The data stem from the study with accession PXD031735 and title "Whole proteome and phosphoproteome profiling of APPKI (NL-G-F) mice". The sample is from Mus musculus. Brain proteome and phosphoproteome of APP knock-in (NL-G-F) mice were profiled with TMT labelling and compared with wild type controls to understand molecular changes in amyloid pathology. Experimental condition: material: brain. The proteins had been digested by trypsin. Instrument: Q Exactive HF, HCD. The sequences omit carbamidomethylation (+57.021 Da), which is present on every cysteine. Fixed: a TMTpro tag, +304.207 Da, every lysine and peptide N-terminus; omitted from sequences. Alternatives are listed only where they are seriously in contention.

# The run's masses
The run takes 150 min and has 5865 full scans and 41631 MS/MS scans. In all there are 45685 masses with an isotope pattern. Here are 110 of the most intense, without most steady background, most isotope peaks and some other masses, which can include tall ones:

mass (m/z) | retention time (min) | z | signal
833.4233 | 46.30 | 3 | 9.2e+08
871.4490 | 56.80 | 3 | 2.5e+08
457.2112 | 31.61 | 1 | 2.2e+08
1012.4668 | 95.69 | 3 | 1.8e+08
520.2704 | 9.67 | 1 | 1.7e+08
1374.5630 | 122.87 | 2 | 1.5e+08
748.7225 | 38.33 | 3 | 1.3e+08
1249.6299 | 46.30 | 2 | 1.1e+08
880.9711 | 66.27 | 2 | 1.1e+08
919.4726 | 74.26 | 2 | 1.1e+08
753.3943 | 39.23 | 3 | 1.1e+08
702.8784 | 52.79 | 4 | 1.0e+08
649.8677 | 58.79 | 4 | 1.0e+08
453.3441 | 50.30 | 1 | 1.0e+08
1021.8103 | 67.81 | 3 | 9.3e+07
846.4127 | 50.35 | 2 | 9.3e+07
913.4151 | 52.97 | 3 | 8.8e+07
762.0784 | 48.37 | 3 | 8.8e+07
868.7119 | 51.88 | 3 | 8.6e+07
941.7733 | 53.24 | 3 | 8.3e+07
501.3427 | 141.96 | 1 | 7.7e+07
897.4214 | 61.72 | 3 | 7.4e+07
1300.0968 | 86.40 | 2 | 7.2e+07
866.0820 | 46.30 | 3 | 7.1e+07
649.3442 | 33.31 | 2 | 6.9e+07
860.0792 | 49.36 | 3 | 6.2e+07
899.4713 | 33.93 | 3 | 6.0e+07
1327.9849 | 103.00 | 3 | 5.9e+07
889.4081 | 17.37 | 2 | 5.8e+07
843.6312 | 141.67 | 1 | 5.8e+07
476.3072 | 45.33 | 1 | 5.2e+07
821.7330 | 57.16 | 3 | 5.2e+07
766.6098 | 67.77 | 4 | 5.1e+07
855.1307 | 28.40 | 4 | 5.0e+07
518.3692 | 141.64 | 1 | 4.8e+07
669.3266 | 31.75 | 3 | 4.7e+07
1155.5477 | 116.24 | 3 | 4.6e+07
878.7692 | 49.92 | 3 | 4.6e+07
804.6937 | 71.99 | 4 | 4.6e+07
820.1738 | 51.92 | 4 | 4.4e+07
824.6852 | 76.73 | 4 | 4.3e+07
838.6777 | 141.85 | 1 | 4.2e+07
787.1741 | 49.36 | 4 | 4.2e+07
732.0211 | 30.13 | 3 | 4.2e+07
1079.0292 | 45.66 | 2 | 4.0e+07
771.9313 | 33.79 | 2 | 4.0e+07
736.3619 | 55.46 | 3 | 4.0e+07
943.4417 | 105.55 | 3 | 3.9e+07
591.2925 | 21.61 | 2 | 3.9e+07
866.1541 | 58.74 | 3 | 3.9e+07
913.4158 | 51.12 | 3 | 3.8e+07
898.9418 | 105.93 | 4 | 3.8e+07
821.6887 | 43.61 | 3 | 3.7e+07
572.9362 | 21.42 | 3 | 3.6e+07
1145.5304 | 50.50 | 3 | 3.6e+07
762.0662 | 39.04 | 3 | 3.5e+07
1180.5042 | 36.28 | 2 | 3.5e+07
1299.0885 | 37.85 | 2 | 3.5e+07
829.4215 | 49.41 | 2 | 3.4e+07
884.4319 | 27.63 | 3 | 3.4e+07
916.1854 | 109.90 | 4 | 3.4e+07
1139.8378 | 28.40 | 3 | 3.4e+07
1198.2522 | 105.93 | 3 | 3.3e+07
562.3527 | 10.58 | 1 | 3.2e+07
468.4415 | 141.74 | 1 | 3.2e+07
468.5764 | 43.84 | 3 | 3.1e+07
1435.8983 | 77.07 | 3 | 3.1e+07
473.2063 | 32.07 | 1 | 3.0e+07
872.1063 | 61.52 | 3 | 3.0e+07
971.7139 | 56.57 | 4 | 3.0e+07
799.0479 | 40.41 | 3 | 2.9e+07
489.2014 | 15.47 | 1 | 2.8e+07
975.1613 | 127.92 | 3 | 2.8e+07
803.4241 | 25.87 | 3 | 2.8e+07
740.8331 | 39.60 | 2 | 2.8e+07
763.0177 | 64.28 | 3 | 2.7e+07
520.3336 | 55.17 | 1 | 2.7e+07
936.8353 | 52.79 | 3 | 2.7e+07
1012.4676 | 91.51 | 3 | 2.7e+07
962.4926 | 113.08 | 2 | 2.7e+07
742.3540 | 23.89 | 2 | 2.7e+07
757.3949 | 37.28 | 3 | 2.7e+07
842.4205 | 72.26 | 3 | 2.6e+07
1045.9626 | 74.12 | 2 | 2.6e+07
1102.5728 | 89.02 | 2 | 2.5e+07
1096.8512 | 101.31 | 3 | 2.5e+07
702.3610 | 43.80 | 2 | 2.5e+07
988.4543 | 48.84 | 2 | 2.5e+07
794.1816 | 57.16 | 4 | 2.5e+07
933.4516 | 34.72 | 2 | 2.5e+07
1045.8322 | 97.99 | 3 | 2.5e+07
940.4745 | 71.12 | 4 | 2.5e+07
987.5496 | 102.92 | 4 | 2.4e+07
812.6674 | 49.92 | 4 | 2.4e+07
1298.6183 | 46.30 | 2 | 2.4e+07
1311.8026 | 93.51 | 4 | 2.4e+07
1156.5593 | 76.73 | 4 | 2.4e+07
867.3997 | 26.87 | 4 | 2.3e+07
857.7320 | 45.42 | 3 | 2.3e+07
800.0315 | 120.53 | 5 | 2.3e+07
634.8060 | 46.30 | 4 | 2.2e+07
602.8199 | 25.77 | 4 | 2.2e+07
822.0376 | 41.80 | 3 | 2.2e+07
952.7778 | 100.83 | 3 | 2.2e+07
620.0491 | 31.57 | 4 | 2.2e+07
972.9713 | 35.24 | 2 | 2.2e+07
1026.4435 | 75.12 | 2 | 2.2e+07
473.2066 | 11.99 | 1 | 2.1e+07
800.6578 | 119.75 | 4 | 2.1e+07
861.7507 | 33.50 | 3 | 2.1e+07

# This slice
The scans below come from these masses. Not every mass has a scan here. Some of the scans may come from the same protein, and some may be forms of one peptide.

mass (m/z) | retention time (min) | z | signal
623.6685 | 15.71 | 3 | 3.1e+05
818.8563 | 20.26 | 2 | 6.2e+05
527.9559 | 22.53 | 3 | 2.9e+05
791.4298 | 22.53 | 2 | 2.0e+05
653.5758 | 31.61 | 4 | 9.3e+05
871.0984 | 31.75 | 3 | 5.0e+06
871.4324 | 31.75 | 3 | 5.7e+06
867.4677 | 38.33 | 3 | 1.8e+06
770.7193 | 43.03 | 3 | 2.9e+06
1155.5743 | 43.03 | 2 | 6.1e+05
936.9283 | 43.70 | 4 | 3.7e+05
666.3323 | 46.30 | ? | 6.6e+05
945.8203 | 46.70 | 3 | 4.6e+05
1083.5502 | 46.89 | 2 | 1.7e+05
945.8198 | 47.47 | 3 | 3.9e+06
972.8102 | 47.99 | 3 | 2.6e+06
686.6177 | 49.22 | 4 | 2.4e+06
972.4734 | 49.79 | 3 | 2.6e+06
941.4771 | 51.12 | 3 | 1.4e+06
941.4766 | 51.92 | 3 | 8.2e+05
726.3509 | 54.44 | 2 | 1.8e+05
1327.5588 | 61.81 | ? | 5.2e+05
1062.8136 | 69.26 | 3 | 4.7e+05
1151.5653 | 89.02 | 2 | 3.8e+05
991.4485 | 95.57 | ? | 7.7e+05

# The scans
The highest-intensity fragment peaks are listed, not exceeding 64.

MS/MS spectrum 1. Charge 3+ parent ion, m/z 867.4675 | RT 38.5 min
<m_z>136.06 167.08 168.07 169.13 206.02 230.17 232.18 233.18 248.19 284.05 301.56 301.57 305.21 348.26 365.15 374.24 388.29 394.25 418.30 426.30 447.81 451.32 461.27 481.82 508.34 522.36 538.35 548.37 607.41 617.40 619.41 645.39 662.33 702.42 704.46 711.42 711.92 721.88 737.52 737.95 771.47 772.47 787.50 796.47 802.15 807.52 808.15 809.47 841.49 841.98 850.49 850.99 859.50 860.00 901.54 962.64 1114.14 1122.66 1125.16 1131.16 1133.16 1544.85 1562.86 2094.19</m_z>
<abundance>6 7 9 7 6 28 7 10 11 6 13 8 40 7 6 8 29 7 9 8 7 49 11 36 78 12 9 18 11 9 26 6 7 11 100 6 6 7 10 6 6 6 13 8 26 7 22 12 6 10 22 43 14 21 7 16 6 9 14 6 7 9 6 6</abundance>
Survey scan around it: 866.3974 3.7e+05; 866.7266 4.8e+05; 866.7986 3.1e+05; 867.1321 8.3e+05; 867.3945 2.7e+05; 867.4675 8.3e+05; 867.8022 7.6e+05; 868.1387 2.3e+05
Peak assignments: y1 (451.32), y2 (508.34), y3 (607.41), y4 (704.46), b1 (737.52), y5-H3PO4 (787.50), y5-H3PO4 2+ (394.25), y6-H3PO4 (901.54), y9-H2O 2+ (662.33), b3-H3PO4 (962.64), b3-H3PO4 2+ (481.82), b6-H3PO4 2+ (645.39), b7-H3PO4 2+ (702.42), intact tag (305.21)
Best hit: KRS[Phospho]PTENVNT[Phospho]PVGK at M+1 - 0.98
Source protein: MAP kinase-activating death domain protein (Madd, Q80U28)

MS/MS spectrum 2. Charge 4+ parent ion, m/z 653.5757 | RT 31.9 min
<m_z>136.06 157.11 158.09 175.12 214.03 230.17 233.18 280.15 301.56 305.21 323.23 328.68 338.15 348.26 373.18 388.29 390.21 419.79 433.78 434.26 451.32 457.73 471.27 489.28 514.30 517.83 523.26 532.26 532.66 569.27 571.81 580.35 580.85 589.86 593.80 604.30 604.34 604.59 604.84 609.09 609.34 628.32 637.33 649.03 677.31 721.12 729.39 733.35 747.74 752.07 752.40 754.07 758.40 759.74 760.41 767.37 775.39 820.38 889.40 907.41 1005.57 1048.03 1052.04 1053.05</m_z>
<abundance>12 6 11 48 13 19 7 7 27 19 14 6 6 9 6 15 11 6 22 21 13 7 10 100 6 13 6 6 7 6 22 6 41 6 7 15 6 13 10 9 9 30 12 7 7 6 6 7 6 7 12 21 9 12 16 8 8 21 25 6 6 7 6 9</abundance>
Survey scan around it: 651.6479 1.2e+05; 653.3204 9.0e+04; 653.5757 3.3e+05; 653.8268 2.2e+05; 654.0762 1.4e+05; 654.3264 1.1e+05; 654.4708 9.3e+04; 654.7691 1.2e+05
Peak assignments: y1 (175.12), y3 (390.21), y4 (489.28), y5 (604.30), y6 (733.35), y7 (820.38), y11 2+ (677.31), b1 (434.26), b2 2+ (433.78), b4 2+ (517.83), y1-H2O (157.11), y1-NH3 (158.09), y3-NH3 (373.18), y4-H2O (471.27), y8-H3PO4 (889.40), y9-H3PO4 2+ (523.26), y11-H3PO4 2+ (628.32), b6-H3PO4 2+ (580.85), intact tag (305.21)
Best hit: EKPAGS[Phospho]PIRS[Phospho]SEDVSQR - 0.90; or EKPAGS[Phospho]PIRSS[Phospho]EDVSQR - 0.05
Source protein: MAP kinase-activating death domain protein (Madd, Q80U28)

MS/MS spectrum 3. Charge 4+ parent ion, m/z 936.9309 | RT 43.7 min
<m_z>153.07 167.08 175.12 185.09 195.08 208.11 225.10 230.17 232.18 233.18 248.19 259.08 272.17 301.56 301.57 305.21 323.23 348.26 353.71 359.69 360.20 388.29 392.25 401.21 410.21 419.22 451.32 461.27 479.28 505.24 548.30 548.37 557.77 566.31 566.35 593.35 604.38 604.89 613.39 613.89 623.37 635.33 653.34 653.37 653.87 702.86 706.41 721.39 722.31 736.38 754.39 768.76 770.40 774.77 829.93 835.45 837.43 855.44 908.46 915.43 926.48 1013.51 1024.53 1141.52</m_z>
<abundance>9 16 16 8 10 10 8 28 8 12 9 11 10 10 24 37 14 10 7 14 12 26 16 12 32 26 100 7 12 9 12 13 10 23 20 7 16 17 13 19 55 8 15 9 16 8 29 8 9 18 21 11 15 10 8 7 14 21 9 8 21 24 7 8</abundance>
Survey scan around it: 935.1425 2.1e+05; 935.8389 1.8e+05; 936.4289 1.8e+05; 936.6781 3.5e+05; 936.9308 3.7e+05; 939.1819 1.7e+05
Peak assignments: y1 (451.32), y2 (566.35), y3 (623.37), y4 (770.40), b1 (392.25), b2 (479.28), b3 (566.31), b4 (653.34), b5 (754.39), b6 (855.44), b7 (926.48), b8 (1013.51), y4-CH4SO (706.41), y5-CH4SO (835.45), b2-H2O (461.27), b3-H2O (548.30), b4-H2O (635.33), b5-H2O (736.38), b6-H2O (837.43), b7-H2O (908.46), intact tag (305.21)
Best hit: SSSSTTASSS[Phospho]PSTVVHSAHSEAADSTEM[Oxidation]GDK at M+2 - 0.45; or SSSSTTASSSPSTVVHSAHS[Phospho]EAADSTEM[Oxidation]GDK at M+2 - 0.10; or SSSSTTASS[Phospho]SPSTVVHSAHSEAADSTEM[Oxidation]GDK at M+2 - 0.05; or SSSSTTASSSPSTVVHS[Phospho]AHSEAADSTEM[Oxidation]GDK at M+2 - 0.05; or other - 0.35
Source protein: MAP kinase-activating death domain protein (Madd, Q80U28), if the peptide is right

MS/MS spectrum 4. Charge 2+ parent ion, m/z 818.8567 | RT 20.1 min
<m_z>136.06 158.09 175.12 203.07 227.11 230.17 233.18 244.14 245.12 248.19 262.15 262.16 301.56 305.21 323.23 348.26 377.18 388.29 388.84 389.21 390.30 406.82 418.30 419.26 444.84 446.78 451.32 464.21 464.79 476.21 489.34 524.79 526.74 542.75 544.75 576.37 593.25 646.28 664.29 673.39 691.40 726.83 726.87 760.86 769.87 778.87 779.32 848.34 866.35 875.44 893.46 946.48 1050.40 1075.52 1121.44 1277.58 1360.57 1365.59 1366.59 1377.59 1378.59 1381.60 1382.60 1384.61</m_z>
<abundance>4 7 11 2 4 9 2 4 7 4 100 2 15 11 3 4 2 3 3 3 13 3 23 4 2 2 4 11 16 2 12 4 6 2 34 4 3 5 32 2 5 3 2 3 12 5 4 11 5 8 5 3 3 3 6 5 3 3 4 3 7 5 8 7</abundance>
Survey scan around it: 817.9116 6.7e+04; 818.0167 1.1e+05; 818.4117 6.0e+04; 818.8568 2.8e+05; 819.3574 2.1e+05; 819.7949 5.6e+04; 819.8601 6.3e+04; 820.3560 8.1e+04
Peak assignments: y1 (175.12), y2 (262.15), y3 (377.18), y4 (464.21), y5 (593.25), y6 (664.29), y7 (779.32), b1 (418.30), b2 (489.34), b3 (576.37), b4 (691.40), y1-NH3 (158.09), y2-H2O (244.14), y2-NH3 (245.12), y6-H2O (646.28), y8-H3PO4 (848.34), y10-H3PO4 (1050.40), y11-H3PO4 (1121.44), b4-H2O (673.39), b6-H3PO4 (875.44), b7-H3PO4 (946.48), b8-H3PO4 (1075.52), b10-H3PO4 (1277.58), a1 (390.30), precursor-H3PO4 2+ (769.87), int. SD (203.07), intact tag (305.21)
Best hit: LASDS[Phospho]DAESDSR - 0.98
Source protein: MAP kinase-activating death domain protein (Madd, Q80U28)

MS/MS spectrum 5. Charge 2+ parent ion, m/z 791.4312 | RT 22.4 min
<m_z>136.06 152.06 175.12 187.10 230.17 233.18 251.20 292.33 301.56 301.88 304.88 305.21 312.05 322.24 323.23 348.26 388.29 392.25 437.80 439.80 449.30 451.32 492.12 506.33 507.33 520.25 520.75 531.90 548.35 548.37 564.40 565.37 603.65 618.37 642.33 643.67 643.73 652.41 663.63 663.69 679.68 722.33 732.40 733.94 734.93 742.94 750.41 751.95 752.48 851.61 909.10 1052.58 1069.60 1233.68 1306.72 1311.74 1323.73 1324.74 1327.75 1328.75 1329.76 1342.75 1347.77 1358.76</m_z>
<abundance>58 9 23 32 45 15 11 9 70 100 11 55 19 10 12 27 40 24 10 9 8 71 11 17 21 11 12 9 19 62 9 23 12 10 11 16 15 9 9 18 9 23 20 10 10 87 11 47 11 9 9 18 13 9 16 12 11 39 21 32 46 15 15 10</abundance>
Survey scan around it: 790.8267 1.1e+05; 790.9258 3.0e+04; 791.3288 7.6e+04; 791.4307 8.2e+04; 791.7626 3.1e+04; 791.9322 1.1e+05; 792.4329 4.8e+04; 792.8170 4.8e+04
Peak assignments: y1 (451.32), y2 (564.40), y4 (752.48), b1 (392.25), b2 (548.35), b4-H3PO4 (732.40), intact tag (305.21)
Best hit: SRS[Phospho]DTSLK - 0.50; or SRSDT[Phospho]SLK - 0.25; or SRSDTS[Phospho]LK - 0.10
Source protein: Fatty acid synthase (Fasn, P19096)

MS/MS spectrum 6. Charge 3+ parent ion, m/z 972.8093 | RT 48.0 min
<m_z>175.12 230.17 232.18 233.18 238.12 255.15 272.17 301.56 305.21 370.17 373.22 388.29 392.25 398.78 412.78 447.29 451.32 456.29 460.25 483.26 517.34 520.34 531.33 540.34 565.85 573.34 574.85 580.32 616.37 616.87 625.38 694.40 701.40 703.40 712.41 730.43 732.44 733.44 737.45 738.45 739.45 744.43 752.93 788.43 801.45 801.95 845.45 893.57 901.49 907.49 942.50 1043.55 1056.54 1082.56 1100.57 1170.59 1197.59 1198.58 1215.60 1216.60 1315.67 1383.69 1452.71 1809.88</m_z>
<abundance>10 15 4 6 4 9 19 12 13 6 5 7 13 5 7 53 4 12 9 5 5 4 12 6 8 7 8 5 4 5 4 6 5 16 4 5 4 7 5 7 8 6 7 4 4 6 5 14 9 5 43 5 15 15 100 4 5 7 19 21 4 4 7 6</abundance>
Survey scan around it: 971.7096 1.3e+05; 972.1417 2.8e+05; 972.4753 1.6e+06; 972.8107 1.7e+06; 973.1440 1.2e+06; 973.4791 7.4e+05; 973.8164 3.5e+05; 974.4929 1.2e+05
Peak assignments: y1 (175.12), y2 (272.17), y3 (373.22), y4 (460.25), y5 (573.34), y6 (701.40), y7 (788.43), y8 (845.45), y9 (942.50), y10 (1043.55), y11 (1100.57), y12 (1215.60), b1 (392.25), b2 2+ (412.78), b3 2+ (456.29), b5 2+ (540.34), y2-NH3 (255.15), y11-H2O (1082.56), y12-H2O (1197.59), y12-NH3 (1198.58), y14-H3PO4 (1383.69), b3-H2O (893.57), b3-H2O 2+ (447.29), b5-H2O 2+ (531.33), b6-H2O 2+ (574.85), b7-H2O 2+ (625.38), int. PGSQ (370.17), int. PGSQL (483.26), int. KS (520.34), intact tag (305.21), y12 13C (1216.60)
Best hit: SKSPASTS[Phospho]S[Phospho]VN[Deamidated]GTPGSQLSTPR at M+1 - 0.45; or SKS[Phospho]PASTS[Phospho]SVNGTPGSQLSTPR at M+2 - 0.25; or SKS[Phospho]PASTSS[Phospho]VNGTPGSQLSTPR at M+2 - 0.20; or other - 0.10
Source protein: Serine/threonine-protein kinase DCLK1 (Dclk1, Q9JLM8)

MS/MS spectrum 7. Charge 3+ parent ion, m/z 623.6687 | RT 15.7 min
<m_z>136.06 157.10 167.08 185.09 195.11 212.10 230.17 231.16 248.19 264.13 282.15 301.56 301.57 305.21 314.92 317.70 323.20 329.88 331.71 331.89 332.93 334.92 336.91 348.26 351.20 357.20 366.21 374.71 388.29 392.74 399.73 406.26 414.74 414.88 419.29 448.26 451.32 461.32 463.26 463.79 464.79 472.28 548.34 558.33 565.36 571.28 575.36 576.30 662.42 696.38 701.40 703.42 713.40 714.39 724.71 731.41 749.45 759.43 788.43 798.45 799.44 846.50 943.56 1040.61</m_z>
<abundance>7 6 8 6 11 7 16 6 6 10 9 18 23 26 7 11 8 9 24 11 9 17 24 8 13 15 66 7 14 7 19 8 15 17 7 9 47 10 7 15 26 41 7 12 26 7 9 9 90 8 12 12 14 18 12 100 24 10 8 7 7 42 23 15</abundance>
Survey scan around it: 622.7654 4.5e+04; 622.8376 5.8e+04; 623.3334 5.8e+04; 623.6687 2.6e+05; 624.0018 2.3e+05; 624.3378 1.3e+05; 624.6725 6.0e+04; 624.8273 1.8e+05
Peak assignments: y1 (451.32), y2 (565.36), y3 (662.42), y3 2+ (331.71), y4 (749.45), y5 (846.50), y6 (943.56), y6 2+ (472.28), y7 (1040.61), b1 (461.32), b1 2+ (231.16), b2 (575.36), y2-NH3 (548.34), y3-NH3 2+ (323.20), b2-NH3 (558.33), b4-H3PO4 (731.41), b4-H3PO4 2+ (366.21), b5-H3PO4 2+ (414.74), b6-H3PO4 2+ (463.26), int. PS-CO (157.10), int. PS-H2O (167.08), int. PS (185.09), int. PP (195.11), int. PN (212.10), int. PPS-H2O (264.13), int. PPS (282.15), intact tag (305.21)
Best hit: RNSS[Phospho]PPPSPNK - 0.90; or RNS[Phospho]SPPPSPNK - 0.05
Source protein: Plasma membrane calcium-transporting ATPase 1 (Atp2b1, G5E829)

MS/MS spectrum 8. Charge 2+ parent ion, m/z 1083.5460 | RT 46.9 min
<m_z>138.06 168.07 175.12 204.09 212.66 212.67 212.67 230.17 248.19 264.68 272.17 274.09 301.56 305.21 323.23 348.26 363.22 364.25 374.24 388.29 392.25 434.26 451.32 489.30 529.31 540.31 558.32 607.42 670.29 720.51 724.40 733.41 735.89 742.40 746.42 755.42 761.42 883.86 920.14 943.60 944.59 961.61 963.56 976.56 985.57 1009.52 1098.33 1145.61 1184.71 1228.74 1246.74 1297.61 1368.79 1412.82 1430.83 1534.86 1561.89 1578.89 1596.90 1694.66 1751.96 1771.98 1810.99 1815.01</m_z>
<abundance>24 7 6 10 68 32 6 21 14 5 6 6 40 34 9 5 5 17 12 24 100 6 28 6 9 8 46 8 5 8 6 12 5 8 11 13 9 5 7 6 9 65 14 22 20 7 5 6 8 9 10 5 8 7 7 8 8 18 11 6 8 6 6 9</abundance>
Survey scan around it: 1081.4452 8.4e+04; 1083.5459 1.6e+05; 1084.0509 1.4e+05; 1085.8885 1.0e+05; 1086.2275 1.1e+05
Peak assignments: y1 (451.32), y2 (607.42), y3 (720.51), y6 (961.61), b1 (392.25), b2 (489.30), y6-H2O (943.60), y6-NH3 (944.59), y9-H3PO4 (1228.74), y11-H3PO4 (1412.82), b3-H3PO4 (558.32), b5-H3PO4 (742.40), a1 (364.25), intact tag (305.21)
Best hit: SPS[Phospho]PSPTS[Phospho]PGSLRK - 0.75; or SPS[Phospho]PS[Phospho]PTSPGSLRK - 0.15
Source protein: Serine/threonine-protein kinase DCLK1 (Dclk1, Q9JLM8)

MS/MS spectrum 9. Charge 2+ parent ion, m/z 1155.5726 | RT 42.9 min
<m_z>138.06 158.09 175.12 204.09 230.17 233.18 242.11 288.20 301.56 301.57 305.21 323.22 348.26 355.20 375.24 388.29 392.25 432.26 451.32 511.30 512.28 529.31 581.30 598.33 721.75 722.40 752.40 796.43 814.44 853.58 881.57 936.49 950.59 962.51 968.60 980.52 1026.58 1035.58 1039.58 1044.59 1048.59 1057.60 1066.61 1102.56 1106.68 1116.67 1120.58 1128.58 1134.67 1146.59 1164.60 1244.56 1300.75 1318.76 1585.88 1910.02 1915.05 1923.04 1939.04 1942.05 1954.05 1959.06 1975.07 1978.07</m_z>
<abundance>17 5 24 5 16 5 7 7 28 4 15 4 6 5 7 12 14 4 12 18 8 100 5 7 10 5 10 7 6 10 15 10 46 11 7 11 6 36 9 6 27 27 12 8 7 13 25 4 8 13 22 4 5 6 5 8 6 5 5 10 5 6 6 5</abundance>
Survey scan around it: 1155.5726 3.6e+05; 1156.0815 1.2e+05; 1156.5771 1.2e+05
Peak assignments: y1 (175.12), y2 (288.20), y3 (375.24), y4 (432.26), y5 (529.31), b1 (392.25), b3 (881.57), b4 (968.60), y1-NH3 (158.09), y5-H2O (511.30), y5-NH3 (512.28), y6-H3PO4 (598.33), y8-H3PO4 (796.43), y10-H3PO4 (980.52), y12-H3PO4 (1244.56), b4-H2O (950.59), b6-H3PO4 (1134.67), b8-H3PO4 (1318.76), a3 (853.58), int. PGS (242.11), int. PGSL (355.20), intact tag (305.21)
Best hit: SGKSPS[Phospho]PSPTS[Phospho]PGSLR - 0.60; or SGKS[Phospho]PSPSPTS[Phospho]PGSLR - 0.35
Source protein: Serine/threonine-protein kinase DCLK1 (Dclk1, Q9JLM8)

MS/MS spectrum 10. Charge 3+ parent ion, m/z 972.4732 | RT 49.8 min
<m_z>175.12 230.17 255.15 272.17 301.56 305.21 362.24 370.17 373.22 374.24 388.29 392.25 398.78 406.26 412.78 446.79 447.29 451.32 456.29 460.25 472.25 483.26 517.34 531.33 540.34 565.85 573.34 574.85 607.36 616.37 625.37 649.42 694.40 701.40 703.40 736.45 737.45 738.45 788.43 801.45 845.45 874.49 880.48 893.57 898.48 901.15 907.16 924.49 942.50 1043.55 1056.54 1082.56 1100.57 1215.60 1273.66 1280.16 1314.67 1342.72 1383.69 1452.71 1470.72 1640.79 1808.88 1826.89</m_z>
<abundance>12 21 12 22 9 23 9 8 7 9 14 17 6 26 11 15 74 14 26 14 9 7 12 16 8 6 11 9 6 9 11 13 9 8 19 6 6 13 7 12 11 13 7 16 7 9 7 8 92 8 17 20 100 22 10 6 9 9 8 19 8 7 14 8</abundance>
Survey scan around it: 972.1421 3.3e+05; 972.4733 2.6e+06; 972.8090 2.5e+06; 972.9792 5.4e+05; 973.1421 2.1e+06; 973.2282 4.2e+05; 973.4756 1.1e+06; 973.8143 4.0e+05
Peak assignments: y1 (175.12), y2 (272.17), y3 (373.22), y4 (460.25), y5 (573.34), y6 (701.40), y7 (788.43), y8 (845.45), y9 (942.50), y10 (1043.55), y11 (1100.57), y12 (1215.60), y13 (1314.67), b1 (392.25), b2 2+ (412.78), b3 2+ (456.29), b5 2+ (540.34), y2-NH3 (255.15), y9-H2O (924.49), y11-H2O (1082.56), y14-H2O (1383.69), y15-H3PO4 (1470.72), b3-H2O (893.57), b3-H2O 2+ (447.29), b5-H2O 2+ (531.33), b6-H2O 2+ (574.85), b7-H3PO4 2+ (625.37), int. PGSQ (370.17), int. PGSQL (483.26), intact tag (305.21)
Best hit: SKSPAST[Phospho]S[Phospho]SVN[Deamidated]GTPGSQLSTPR - 0.90
Source protein: Serine/threonine-protein kinase DCLK1 (Dclk1, Q9JLM8)

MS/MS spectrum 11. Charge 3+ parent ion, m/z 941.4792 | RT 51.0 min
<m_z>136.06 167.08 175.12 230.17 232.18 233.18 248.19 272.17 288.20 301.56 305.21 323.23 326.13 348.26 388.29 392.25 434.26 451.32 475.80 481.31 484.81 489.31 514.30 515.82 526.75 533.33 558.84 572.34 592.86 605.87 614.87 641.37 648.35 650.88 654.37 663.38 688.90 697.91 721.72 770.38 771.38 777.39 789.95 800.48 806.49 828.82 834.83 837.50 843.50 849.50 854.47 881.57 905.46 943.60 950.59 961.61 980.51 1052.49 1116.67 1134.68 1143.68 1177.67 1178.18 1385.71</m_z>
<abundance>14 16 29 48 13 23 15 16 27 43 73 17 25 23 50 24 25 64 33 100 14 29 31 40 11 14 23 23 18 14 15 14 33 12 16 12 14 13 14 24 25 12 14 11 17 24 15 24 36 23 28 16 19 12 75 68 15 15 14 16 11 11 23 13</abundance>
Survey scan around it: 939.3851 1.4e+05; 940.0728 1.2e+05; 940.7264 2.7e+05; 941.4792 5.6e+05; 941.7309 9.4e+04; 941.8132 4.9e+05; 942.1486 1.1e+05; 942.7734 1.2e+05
Peak assignments: y1 (451.32), y6 (961.61), y6 2+ (481.31), b1 (392.25), b3 (881.57), y6-H2O (943.60), y7-H3PO4 2+ (515.82), y9-H3PO4 2+ (614.87), b4-H3PO4 (950.59), b4-H3PO4 2+ (475.80), b6-H3PO4 (1134.68), intact tag (305.21)
Best hit: SGKS[Phospho]PSPS[Phospho]PTS[Phospho]PGSLRK - 0.50; or SGKSPS[Phospho]PS[Phospho]PTS[Phospho]PGSLRK - 0.15; or other - 0.35
Source protein: Serine/threonine-protein kinase DCLK1 (Dclk1, Q9JLM8), if the peptide is right

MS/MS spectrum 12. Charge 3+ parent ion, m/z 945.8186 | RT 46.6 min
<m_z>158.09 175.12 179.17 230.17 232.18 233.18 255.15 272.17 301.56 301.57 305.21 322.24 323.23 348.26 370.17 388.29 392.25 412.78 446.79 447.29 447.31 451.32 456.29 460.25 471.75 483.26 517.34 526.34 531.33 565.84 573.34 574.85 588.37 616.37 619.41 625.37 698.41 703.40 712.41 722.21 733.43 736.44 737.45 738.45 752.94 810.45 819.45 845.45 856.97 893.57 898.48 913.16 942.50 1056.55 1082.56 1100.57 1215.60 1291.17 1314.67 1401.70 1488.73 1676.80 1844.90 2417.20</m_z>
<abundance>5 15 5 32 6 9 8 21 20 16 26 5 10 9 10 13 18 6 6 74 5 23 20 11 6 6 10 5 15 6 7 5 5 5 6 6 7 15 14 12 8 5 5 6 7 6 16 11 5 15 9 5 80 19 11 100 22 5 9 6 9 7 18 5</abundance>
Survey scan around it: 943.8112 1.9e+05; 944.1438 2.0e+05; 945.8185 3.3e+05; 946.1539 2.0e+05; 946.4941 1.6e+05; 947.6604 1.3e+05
Against scan 10, the neutral mass is about 79.96 Da lighter. Recurring here: scan 10's y2, y4, y5, y8, y9, y11, y12 and y13.
Peak assignments: y1 (175.12), y2 (272.17), y4 (460.25), y5 (573.34), y8 (845.45), y9 (942.50), y9 2+ (471.75), y11 (1100.57), y12 (1215.60), y13 (1314.67), y14 (1401.70), y15 (1488.73), b1 (392.25), b2 2+ (412.78), b3 2+ (456.29), y1-NH3 (158.09), y2-NH3 (255.15), y11-H2O (1082.56), b3-H2O (893.57), b3-H2O 2+ (447.29), b5-H2O 2+ (531.33), b6-H3PO4 2+ (574.85), b7-H3PO4 2+ (625.37), b9-H3PO4 2+ (712.41), b11-H3PO4 2+ (819.45), precursor-H3PO4 3+ (913.16), int. PGSQ (370.17), int. PGSQL (483.26), intact tag (305.21)
Best hit: SKSPAS[Phospho]TSSVN[Deamidated]GTPGSQLSTPR - 0.90
Source protein: Serine/threonine-protein kinase DCLK1 (Dclk1, Q9JLM8)

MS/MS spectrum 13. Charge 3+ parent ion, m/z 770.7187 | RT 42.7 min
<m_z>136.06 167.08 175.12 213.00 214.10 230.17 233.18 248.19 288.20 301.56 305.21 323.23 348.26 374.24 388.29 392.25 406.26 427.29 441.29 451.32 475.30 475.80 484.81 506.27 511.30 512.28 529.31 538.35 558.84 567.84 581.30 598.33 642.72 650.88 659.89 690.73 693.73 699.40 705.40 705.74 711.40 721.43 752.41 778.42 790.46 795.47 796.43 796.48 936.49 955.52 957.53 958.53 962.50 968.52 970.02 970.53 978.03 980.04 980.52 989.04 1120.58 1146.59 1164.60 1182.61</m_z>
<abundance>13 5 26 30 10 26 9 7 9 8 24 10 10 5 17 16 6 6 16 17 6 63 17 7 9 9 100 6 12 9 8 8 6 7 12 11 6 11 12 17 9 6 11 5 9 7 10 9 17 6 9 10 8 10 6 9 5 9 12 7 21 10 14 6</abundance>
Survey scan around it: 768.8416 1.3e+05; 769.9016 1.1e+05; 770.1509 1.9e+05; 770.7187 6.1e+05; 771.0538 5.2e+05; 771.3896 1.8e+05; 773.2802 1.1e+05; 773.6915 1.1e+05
Peak assignments: y1 (175.12), y2 (288.20), y5 (529.31), b1 (392.25), b3 2+ (441.29), y5-H2O (511.30), y5-NH3 (512.28), y6-H3PO4 (598.33), y8-H3PO4 (796.43), y10-H3PO4 (980.52), y12-H3PO4 (1164.60), b4-H3PO4 2+ (475.80), b6-H3PO4 2+ (567.84), b8-H3PO4 2+ (659.89), intact tag (305.21)
Best hit: SGKS[Phospho]PSPSPTS[Phospho]PGSLR - 0.90; or SGKSPS[Phospho]PSPTS[Phospho]PGSLR - 0.10
Source protein: Serine/threonine-protein kinase DCLK1 (Dclk1, Q9JLM8)

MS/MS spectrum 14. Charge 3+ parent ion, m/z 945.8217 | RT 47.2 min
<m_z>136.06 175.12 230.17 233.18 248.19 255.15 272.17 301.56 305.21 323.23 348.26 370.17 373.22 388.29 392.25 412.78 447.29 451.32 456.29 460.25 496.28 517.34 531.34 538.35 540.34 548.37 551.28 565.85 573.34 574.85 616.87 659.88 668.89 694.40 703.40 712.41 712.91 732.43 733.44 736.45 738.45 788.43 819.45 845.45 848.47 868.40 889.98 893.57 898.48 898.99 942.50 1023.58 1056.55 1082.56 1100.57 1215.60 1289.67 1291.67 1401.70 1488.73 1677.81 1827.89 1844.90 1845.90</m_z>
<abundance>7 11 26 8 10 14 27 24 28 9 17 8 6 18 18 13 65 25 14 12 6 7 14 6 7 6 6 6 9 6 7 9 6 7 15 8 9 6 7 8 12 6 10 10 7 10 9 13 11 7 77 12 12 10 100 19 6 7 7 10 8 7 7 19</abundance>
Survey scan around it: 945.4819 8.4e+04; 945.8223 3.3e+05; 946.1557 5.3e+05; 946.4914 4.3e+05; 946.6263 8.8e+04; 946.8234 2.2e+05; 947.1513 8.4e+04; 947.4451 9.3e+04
Same precursor as scan 12. A modification may sit on another residue here, which would move the fragments between the two sites. Shared peaks include that scan's y2, y4, y5, y8, y9, y11, y12 and y14.
Peak assignments: y1 (175.12), y2 (272.17), y3 (373.22), y4 (460.25), y5 (573.34), y7 (788.43), y8 (845.45), y9 (942.50), y11 (1100.57), y12 (1215.60), y14 (1401.70), b1 (392.25), b2 2+ (412.78), b3 2+ (456.29), b5 2+ (540.34), y2-NH3 (255.15), y11-H2O (1082.56), b3-H2O (893.57), b3-H2O 2+ (447.29), b5-H2O 2+ (531.34), b6-H2O 2+ (574.85), b8-H3PO4 2+ (668.89), b9-H3PO4 2+ (712.41), b11-H3PO4 2+ (819.45), int. PGSQ (370.17), intact tag (305.21), b9-H3PO4 2+ 13C (712.91)
Best hit: SKSPASTS[Phospho]SVN[Deamidated]GTPGSQLSTPR - 0.90
Source protein: Serine/threonine-protein kinase DCLK1 (Dclk1, Q9JLM8)

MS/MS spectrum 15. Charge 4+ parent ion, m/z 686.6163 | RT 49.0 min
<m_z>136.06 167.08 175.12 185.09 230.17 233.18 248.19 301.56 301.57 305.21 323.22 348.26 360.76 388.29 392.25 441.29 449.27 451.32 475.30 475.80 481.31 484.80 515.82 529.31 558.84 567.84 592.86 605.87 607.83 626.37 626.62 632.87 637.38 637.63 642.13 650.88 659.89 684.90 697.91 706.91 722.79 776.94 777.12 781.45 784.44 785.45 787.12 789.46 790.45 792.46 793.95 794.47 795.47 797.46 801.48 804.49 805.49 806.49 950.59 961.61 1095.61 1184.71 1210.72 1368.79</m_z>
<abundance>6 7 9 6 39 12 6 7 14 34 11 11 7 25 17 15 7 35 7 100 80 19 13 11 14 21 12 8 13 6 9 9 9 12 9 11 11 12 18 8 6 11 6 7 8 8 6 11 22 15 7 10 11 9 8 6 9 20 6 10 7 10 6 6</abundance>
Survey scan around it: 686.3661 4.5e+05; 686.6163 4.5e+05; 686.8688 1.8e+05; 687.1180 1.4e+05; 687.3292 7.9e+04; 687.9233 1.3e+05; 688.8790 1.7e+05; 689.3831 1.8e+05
Peak assignments: y1 (451.32), y3 2+ (360.76), y6 (961.61), y6 2+ (481.31), b1 (392.25), b2 (449.27), b3 2+ (441.29), b4 2+ (484.80), y7-H3PO4 2+ (515.82), y11-H3PO4 2+ (706.91), b4-H2O (950.59), b4-H2O 2+ (475.80), b6-H3PO4 2+ (567.84), b6-H2O 2+ (607.83), b8-H3PO4 2+ (659.89), intact tag (305.21)
Best hit: SGKSPS[Phospho]PSPTS[Phospho]PGSLRK at M+1 - 0.45; or SGKS[Phospho]PSPSPTS[Phospho]PGSLRK at M+1 - 0.35; or other - 0.20
Source protein: Serine/threonine-protein kinase DCLK1 (Dclk1, Q9JLM8), if the peptide is right

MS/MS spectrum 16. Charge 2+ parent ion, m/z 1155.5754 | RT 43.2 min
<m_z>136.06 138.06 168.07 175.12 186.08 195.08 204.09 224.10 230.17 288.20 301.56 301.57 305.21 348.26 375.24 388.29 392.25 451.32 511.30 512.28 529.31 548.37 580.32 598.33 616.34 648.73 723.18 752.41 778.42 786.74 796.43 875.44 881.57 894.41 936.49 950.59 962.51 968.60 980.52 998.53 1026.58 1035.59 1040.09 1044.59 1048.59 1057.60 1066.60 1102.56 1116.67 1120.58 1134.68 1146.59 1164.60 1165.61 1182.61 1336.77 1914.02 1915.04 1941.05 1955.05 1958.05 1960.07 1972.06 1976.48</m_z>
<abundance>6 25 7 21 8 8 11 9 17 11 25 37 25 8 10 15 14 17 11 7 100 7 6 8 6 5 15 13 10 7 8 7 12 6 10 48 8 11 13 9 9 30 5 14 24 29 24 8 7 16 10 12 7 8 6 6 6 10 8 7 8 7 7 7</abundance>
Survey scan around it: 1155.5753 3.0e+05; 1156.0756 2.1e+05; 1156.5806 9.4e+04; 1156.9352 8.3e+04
Peak assignments: y1 (175.12), y2 (288.20), y3 (375.24), y5 (529.31), y8 (894.41), b1 (392.25), b3 (881.57), b4 (968.60), y5-H2O (511.30), y5-NH3 (512.28), y6-H3PO4 (598.33), y8-H3PO4 (796.43), y10-H3PO4 (980.52), b4-H2O (950.59), b6-H3PO4 (1134.68), intact tag (305.21)
Best hit: SGKSPS[Phospho]PSPTS[Phospho]PGSLR - 0.45; or SGKS[Phospho]PSPSPTS[Phospho]PGSLR - 0.40
Source protein: Serine/threonine-protein kinase DCLK1 (Dclk1, Q9JLM8)

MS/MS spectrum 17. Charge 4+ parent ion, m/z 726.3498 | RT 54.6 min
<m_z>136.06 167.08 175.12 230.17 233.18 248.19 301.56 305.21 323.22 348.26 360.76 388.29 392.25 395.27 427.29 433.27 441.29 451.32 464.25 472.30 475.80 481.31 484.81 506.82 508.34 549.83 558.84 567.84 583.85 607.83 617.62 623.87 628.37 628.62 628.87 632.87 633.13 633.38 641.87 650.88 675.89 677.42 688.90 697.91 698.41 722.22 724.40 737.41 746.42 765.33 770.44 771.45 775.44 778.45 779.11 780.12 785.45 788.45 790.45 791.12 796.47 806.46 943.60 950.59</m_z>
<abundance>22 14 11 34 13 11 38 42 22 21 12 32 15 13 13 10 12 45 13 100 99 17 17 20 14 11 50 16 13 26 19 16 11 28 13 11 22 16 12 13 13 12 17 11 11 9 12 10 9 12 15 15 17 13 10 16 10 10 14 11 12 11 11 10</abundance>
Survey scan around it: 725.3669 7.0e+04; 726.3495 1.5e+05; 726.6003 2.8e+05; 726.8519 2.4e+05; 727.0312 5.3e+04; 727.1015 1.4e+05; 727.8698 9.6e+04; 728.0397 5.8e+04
Peak assignments: y1 (451.32), y3 2+ (360.76), b1 (392.25), b3 2+ (441.29), y4-H3PO4 2+ (395.27), y5-NH3 2+ (464.25), y6-H3PO4 (943.60), y6-H3PO4 2+ (472.30), b4-H3PO4 (950.59), b4-H3PO4 2+ (475.80), b6-H3PO4 2+ (607.83), intact tag (305.21)
Best hit: SGKS[Phospho]PS[Phospho]PSPTS[Phospho]PGS[Phospho]LRK - 0.25; or SGKS[Phospho]PSPS[Phospho]PTS[Phospho]PGS[Phospho]LRK - 0.15; or SGKS[Phospho]PS[Phospho]PS[Phospho]PTSPGS[Phospho]LRK - 0.15; or SGKSPS[Phospho]PS[Phospho]PTS[Phospho]PGS[Phospho]LRK - 0.05; or other - 0.40
Source protein: Serine/threonine-protein kinase DCLK1 (Dclk1, Q9JLM8), if the peptide is right

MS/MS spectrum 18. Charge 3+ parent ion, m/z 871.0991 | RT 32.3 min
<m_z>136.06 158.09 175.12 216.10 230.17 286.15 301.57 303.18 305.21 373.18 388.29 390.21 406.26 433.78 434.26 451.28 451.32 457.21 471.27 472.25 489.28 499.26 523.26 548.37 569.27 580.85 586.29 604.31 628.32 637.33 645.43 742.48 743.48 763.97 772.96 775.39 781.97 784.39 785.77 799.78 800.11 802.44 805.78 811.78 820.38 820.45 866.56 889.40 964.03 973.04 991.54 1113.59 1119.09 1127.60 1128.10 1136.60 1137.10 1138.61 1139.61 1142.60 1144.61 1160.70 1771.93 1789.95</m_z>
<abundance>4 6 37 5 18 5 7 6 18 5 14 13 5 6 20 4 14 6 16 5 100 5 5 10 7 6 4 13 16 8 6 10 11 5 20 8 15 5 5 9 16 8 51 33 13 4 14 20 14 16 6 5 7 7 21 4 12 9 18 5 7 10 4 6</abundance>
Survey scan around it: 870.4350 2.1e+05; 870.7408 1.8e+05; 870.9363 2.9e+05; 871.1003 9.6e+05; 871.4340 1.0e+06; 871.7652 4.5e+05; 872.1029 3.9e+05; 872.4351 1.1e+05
The same neutral mass as scan 2, at another charge and at about the same time. The peaks in common include that scan's b1, b2 2+, y1, y3, y4, y5 and y7.
Peak assignments: y1 (175.12), y2 (303.18), y3 (390.21), y4 (489.28), y5 (604.31), y7 (820.38), b1 (434.26), b2 (866.56), b2 2+ (433.78), y1-NH3 (158.09), y2-NH3 (286.15), y3-NH3 (373.18), y4-H2O (471.27), y4-NH3 (472.25), y5-H2O (586.29), y8-H3PO4 (889.40), y9-H3PO4 2+ (523.26), y11-H3PO4 2+ (628.32), b6-H3PO4 (1160.70), b6-H3PO4 2+ (580.85), b9-H3PO4 2+ (763.97), a1 (406.26), int. SQ (216.10), intact tag (305.21)
Best hit: EKPAGS[Phospho]PIRS[Phospho]SEDVSQR - 0.90; or EKPAGS[Phospho]PIRSS[Phospho]EDVSQR - 0.05
Source protein: MAP kinase-activating death domain protein (Madd, Q80U28)

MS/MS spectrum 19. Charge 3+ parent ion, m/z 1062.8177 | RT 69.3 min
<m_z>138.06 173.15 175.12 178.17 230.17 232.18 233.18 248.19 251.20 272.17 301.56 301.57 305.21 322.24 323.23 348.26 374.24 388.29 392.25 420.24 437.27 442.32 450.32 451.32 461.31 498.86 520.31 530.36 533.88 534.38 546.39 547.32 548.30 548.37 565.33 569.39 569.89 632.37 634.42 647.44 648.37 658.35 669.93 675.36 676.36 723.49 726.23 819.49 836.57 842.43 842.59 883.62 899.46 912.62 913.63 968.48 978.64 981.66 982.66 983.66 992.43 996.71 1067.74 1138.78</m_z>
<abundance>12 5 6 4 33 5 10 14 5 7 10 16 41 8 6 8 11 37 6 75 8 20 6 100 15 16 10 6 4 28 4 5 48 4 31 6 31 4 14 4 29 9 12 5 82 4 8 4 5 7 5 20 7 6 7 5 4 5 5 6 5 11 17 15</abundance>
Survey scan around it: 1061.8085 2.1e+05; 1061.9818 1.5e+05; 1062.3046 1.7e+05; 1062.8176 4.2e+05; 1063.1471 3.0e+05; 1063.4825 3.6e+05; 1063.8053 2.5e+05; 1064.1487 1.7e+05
Peak assignments: -
Best hit: no peptide assigned

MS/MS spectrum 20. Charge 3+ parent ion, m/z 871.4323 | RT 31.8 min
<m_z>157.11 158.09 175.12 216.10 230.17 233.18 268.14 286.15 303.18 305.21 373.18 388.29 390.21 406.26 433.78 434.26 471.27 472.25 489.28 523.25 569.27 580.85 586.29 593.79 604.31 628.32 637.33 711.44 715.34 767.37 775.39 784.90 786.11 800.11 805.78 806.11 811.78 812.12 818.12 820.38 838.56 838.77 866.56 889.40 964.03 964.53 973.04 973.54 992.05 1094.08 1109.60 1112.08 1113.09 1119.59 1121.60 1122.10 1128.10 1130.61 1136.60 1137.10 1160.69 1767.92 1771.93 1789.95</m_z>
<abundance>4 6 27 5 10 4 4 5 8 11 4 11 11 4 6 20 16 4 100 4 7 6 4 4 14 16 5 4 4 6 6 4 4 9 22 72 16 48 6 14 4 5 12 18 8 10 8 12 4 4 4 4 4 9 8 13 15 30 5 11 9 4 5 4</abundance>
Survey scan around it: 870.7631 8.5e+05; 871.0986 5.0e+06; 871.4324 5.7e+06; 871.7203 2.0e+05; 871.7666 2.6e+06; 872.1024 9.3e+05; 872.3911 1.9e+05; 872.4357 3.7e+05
Peak assignments: y1 (175.12), y2 (303.18), y3 (390.21), y4 (489.28), y5 (604.31), y7 (820.38), b1 (434.26), b2 (866.56), b2 2+ (433.78), y1-H2O (157.11), y1-NH3 (158.09), y2-NH3 (286.15), y3-NH3 (373.18), y4-H2O (471.27), y4-NH3 (472.25), y5-H2O (586.29), y6-H2O (715.34), y8-H3PO4 (889.40), y9-H3PO4 2+ (523.25), y11-H3PO4 2+ (628.32), b6-H3PO4 (1160.69), b6-H3PO4 2+ (580.85), a1 (406.26), a2 (838.56), int. SQ (216.10), intact tag (305.21)
Best hit: EKPAGS[Phospho]PIRS[Phospho]SEDVSQR at M+1 - 0.85; or EKPAGS[Phospho]PIRSS[Phospho]EDVSQR at M+1 - 0.10
Source protein: MAP kinase-activating death domain protein (Madd, Q80U28)

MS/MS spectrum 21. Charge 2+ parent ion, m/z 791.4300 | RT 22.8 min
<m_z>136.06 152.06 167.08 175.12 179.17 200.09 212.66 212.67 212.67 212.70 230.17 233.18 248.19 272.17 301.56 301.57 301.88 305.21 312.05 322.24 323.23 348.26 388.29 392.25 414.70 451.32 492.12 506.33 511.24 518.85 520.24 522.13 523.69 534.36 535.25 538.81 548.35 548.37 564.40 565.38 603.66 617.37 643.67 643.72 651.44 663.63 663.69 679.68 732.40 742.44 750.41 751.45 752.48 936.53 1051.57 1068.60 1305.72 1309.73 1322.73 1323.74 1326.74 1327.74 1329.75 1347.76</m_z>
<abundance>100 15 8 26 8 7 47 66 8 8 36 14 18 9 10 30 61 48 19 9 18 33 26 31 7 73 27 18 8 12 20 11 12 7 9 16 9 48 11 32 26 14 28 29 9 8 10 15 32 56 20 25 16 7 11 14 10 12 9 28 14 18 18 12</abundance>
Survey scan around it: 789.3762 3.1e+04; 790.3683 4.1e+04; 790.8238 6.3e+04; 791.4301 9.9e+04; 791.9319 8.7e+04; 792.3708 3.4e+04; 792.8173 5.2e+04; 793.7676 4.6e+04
Peak assignments: y1 (451.32), y2 (564.40), y3 (651.44), y4 (752.48), b1 (392.25), b2 (548.35), y6-H3PO4 (936.53), b3-H3PO4 (617.37), b4-H3PO4 (732.40), precursor-H3PO4 2+ (742.44), intact tag (305.21)
Best hit: SRS[Phospho]DTSLK - 0.85; or SRSDT[Phospho]SLK - 0.10
Source protein: Fatty acid synthase (Fasn, P19096)

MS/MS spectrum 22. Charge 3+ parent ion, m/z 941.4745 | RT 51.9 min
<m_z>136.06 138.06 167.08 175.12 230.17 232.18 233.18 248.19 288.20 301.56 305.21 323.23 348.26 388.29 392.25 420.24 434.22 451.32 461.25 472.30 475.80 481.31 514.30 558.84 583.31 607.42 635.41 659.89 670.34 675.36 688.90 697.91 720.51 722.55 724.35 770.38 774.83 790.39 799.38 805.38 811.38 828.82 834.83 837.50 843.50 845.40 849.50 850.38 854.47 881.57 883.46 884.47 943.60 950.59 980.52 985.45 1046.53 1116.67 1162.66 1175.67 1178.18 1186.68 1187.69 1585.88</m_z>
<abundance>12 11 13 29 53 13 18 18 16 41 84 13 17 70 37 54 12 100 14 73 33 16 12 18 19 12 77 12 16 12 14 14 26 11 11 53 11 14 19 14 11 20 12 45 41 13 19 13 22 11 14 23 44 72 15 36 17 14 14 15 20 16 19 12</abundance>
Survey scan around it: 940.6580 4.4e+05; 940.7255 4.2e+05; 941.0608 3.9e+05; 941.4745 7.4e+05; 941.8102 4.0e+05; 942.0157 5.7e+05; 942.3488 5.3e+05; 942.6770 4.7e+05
Peak assignments: y1 (451.32), y2 (607.42), y3 (720.51), b1 (392.25), b3 (881.57), y6-H3PO4 (943.60), y6-H3PO4 2+ (472.30), b4-H3PO4 (950.59), b4-H3PO4 2+ (475.80), b8-H3PO4 2+ (659.89), intact tag (305.21)
Best hit: SGKS[Phospho]PSPSPTS[Phospho]PGS[Phospho]LRK - 0.75; or other - 0.25
Source protein: Serine/threonine-protein kinase DCLK1 (Dclk1, Q9JLM8), if the peptide is right

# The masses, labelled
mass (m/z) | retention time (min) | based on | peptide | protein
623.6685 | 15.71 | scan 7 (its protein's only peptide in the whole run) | RNSS[Phospho]PPPSPNK (site uncertain) | Atp2b1 (rests on one peptide)
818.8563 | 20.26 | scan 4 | LASDS[Phospho]DAESDSR | Madd
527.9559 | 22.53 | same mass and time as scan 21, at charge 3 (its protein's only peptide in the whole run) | SRS[Phospho]DTSLK (site uncertain) | Fasn (rests on one peptide)
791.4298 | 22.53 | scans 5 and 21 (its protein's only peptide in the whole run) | SRS[Phospho]DTSLK (site uncertain) | Fasn (rests on one peptide)
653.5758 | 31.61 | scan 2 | EKPAGS[Phospho]PIRS[Phospho]SEDVSQR (site uncertain) | Madd
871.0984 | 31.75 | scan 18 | EKPAGS[Phospho]PIRS[Phospho]SEDVSQR (site uncertain) | Madd
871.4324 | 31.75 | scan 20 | EKPAGS[Phospho]PIRS[Phospho]SEDVSQR at M+1 (site uncertain) | Madd
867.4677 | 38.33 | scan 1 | KRS[Phospho]PTENVNT[Phospho]PVGK at M+1 | Madd
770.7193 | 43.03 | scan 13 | SGKS[Phospho]PSPSPTS[Phospho]PGSLR (site uncertain) | Dclk1
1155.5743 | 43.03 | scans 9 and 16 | SGKSPS[Phospho]PSPTS[Phospho]PGSLR (site uncertain) | Dclk1
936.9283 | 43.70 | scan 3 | SSSSTTASSS[Phospho]PSTVVHSAHSEAADSTEM[Oxidation]GDK at M+2 (only a guess) | Madd, if the peptide is right
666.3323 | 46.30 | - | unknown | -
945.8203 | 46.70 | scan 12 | SKSPAS[Phospho]TSSVN[Deamidated]GTPGSQLSTPR | Dclk1
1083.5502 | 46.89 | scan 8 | SPS[Phospho]PSPTS[Phospho]PGSLRK (site uncertain) | Dclk1
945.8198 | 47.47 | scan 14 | SKSPASTS[Phospho]SVN[Deamidated]GTPGSQLSTPR | Dclk1
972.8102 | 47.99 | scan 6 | SKSPASTS[Phospho]S[Phospho]VN[Deamidated]GTPGSQLSTPR at M+1 (modification uncertain) | Dclk1
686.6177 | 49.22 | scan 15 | SGKSPS[Phospho]PSPTS[Phospho]PGSLRK at M+1 (only a guess) | Dclk1, if the peptide is right
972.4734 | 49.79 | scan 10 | SKSPAST[Phospho]S[Phospho]SVN[Deamidated]GTPGSQLSTPR | Dclk1
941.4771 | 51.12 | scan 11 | SGKS[Phospho]PSPS[Phospho]PTS[Phospho]PGSLRK (uncertain) | Dclk1, if the peptide is right
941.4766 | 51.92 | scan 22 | SGKS[Phospho]PSPSPTS[Phospho]PGS[Phospho]LRK (uncertain) | Dclk1, if the peptide is right
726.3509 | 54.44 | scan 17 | SGKS[Phospho]PS[Phospho]PSPTS[Phospho]PGS[Phospho]LRK (only a guess) | Dclk1, if the peptide is right
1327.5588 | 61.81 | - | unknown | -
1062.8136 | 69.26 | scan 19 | unknown | -
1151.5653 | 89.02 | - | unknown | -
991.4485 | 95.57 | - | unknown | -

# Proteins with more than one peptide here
- Scans 1, 2, 4, 18 and 20: 3 peptides of MAP kinase-activating death domain protein (Madd, Q80U28). These scans cover residues 815-826, 1056-1069 and 1261-1277 of its 1577 residues. Scan 3 may belong here too.
- Scans 6, 8, 9, 10, 12, 13, 14 and 16: 3 peptides of Serine/threonine-protein kinase DCLK1 (Dclk1, Q9JLM8). These scans cover residues 305-343 of its 756 residues. Scans 11, 15, 17 and 22 may belong here too.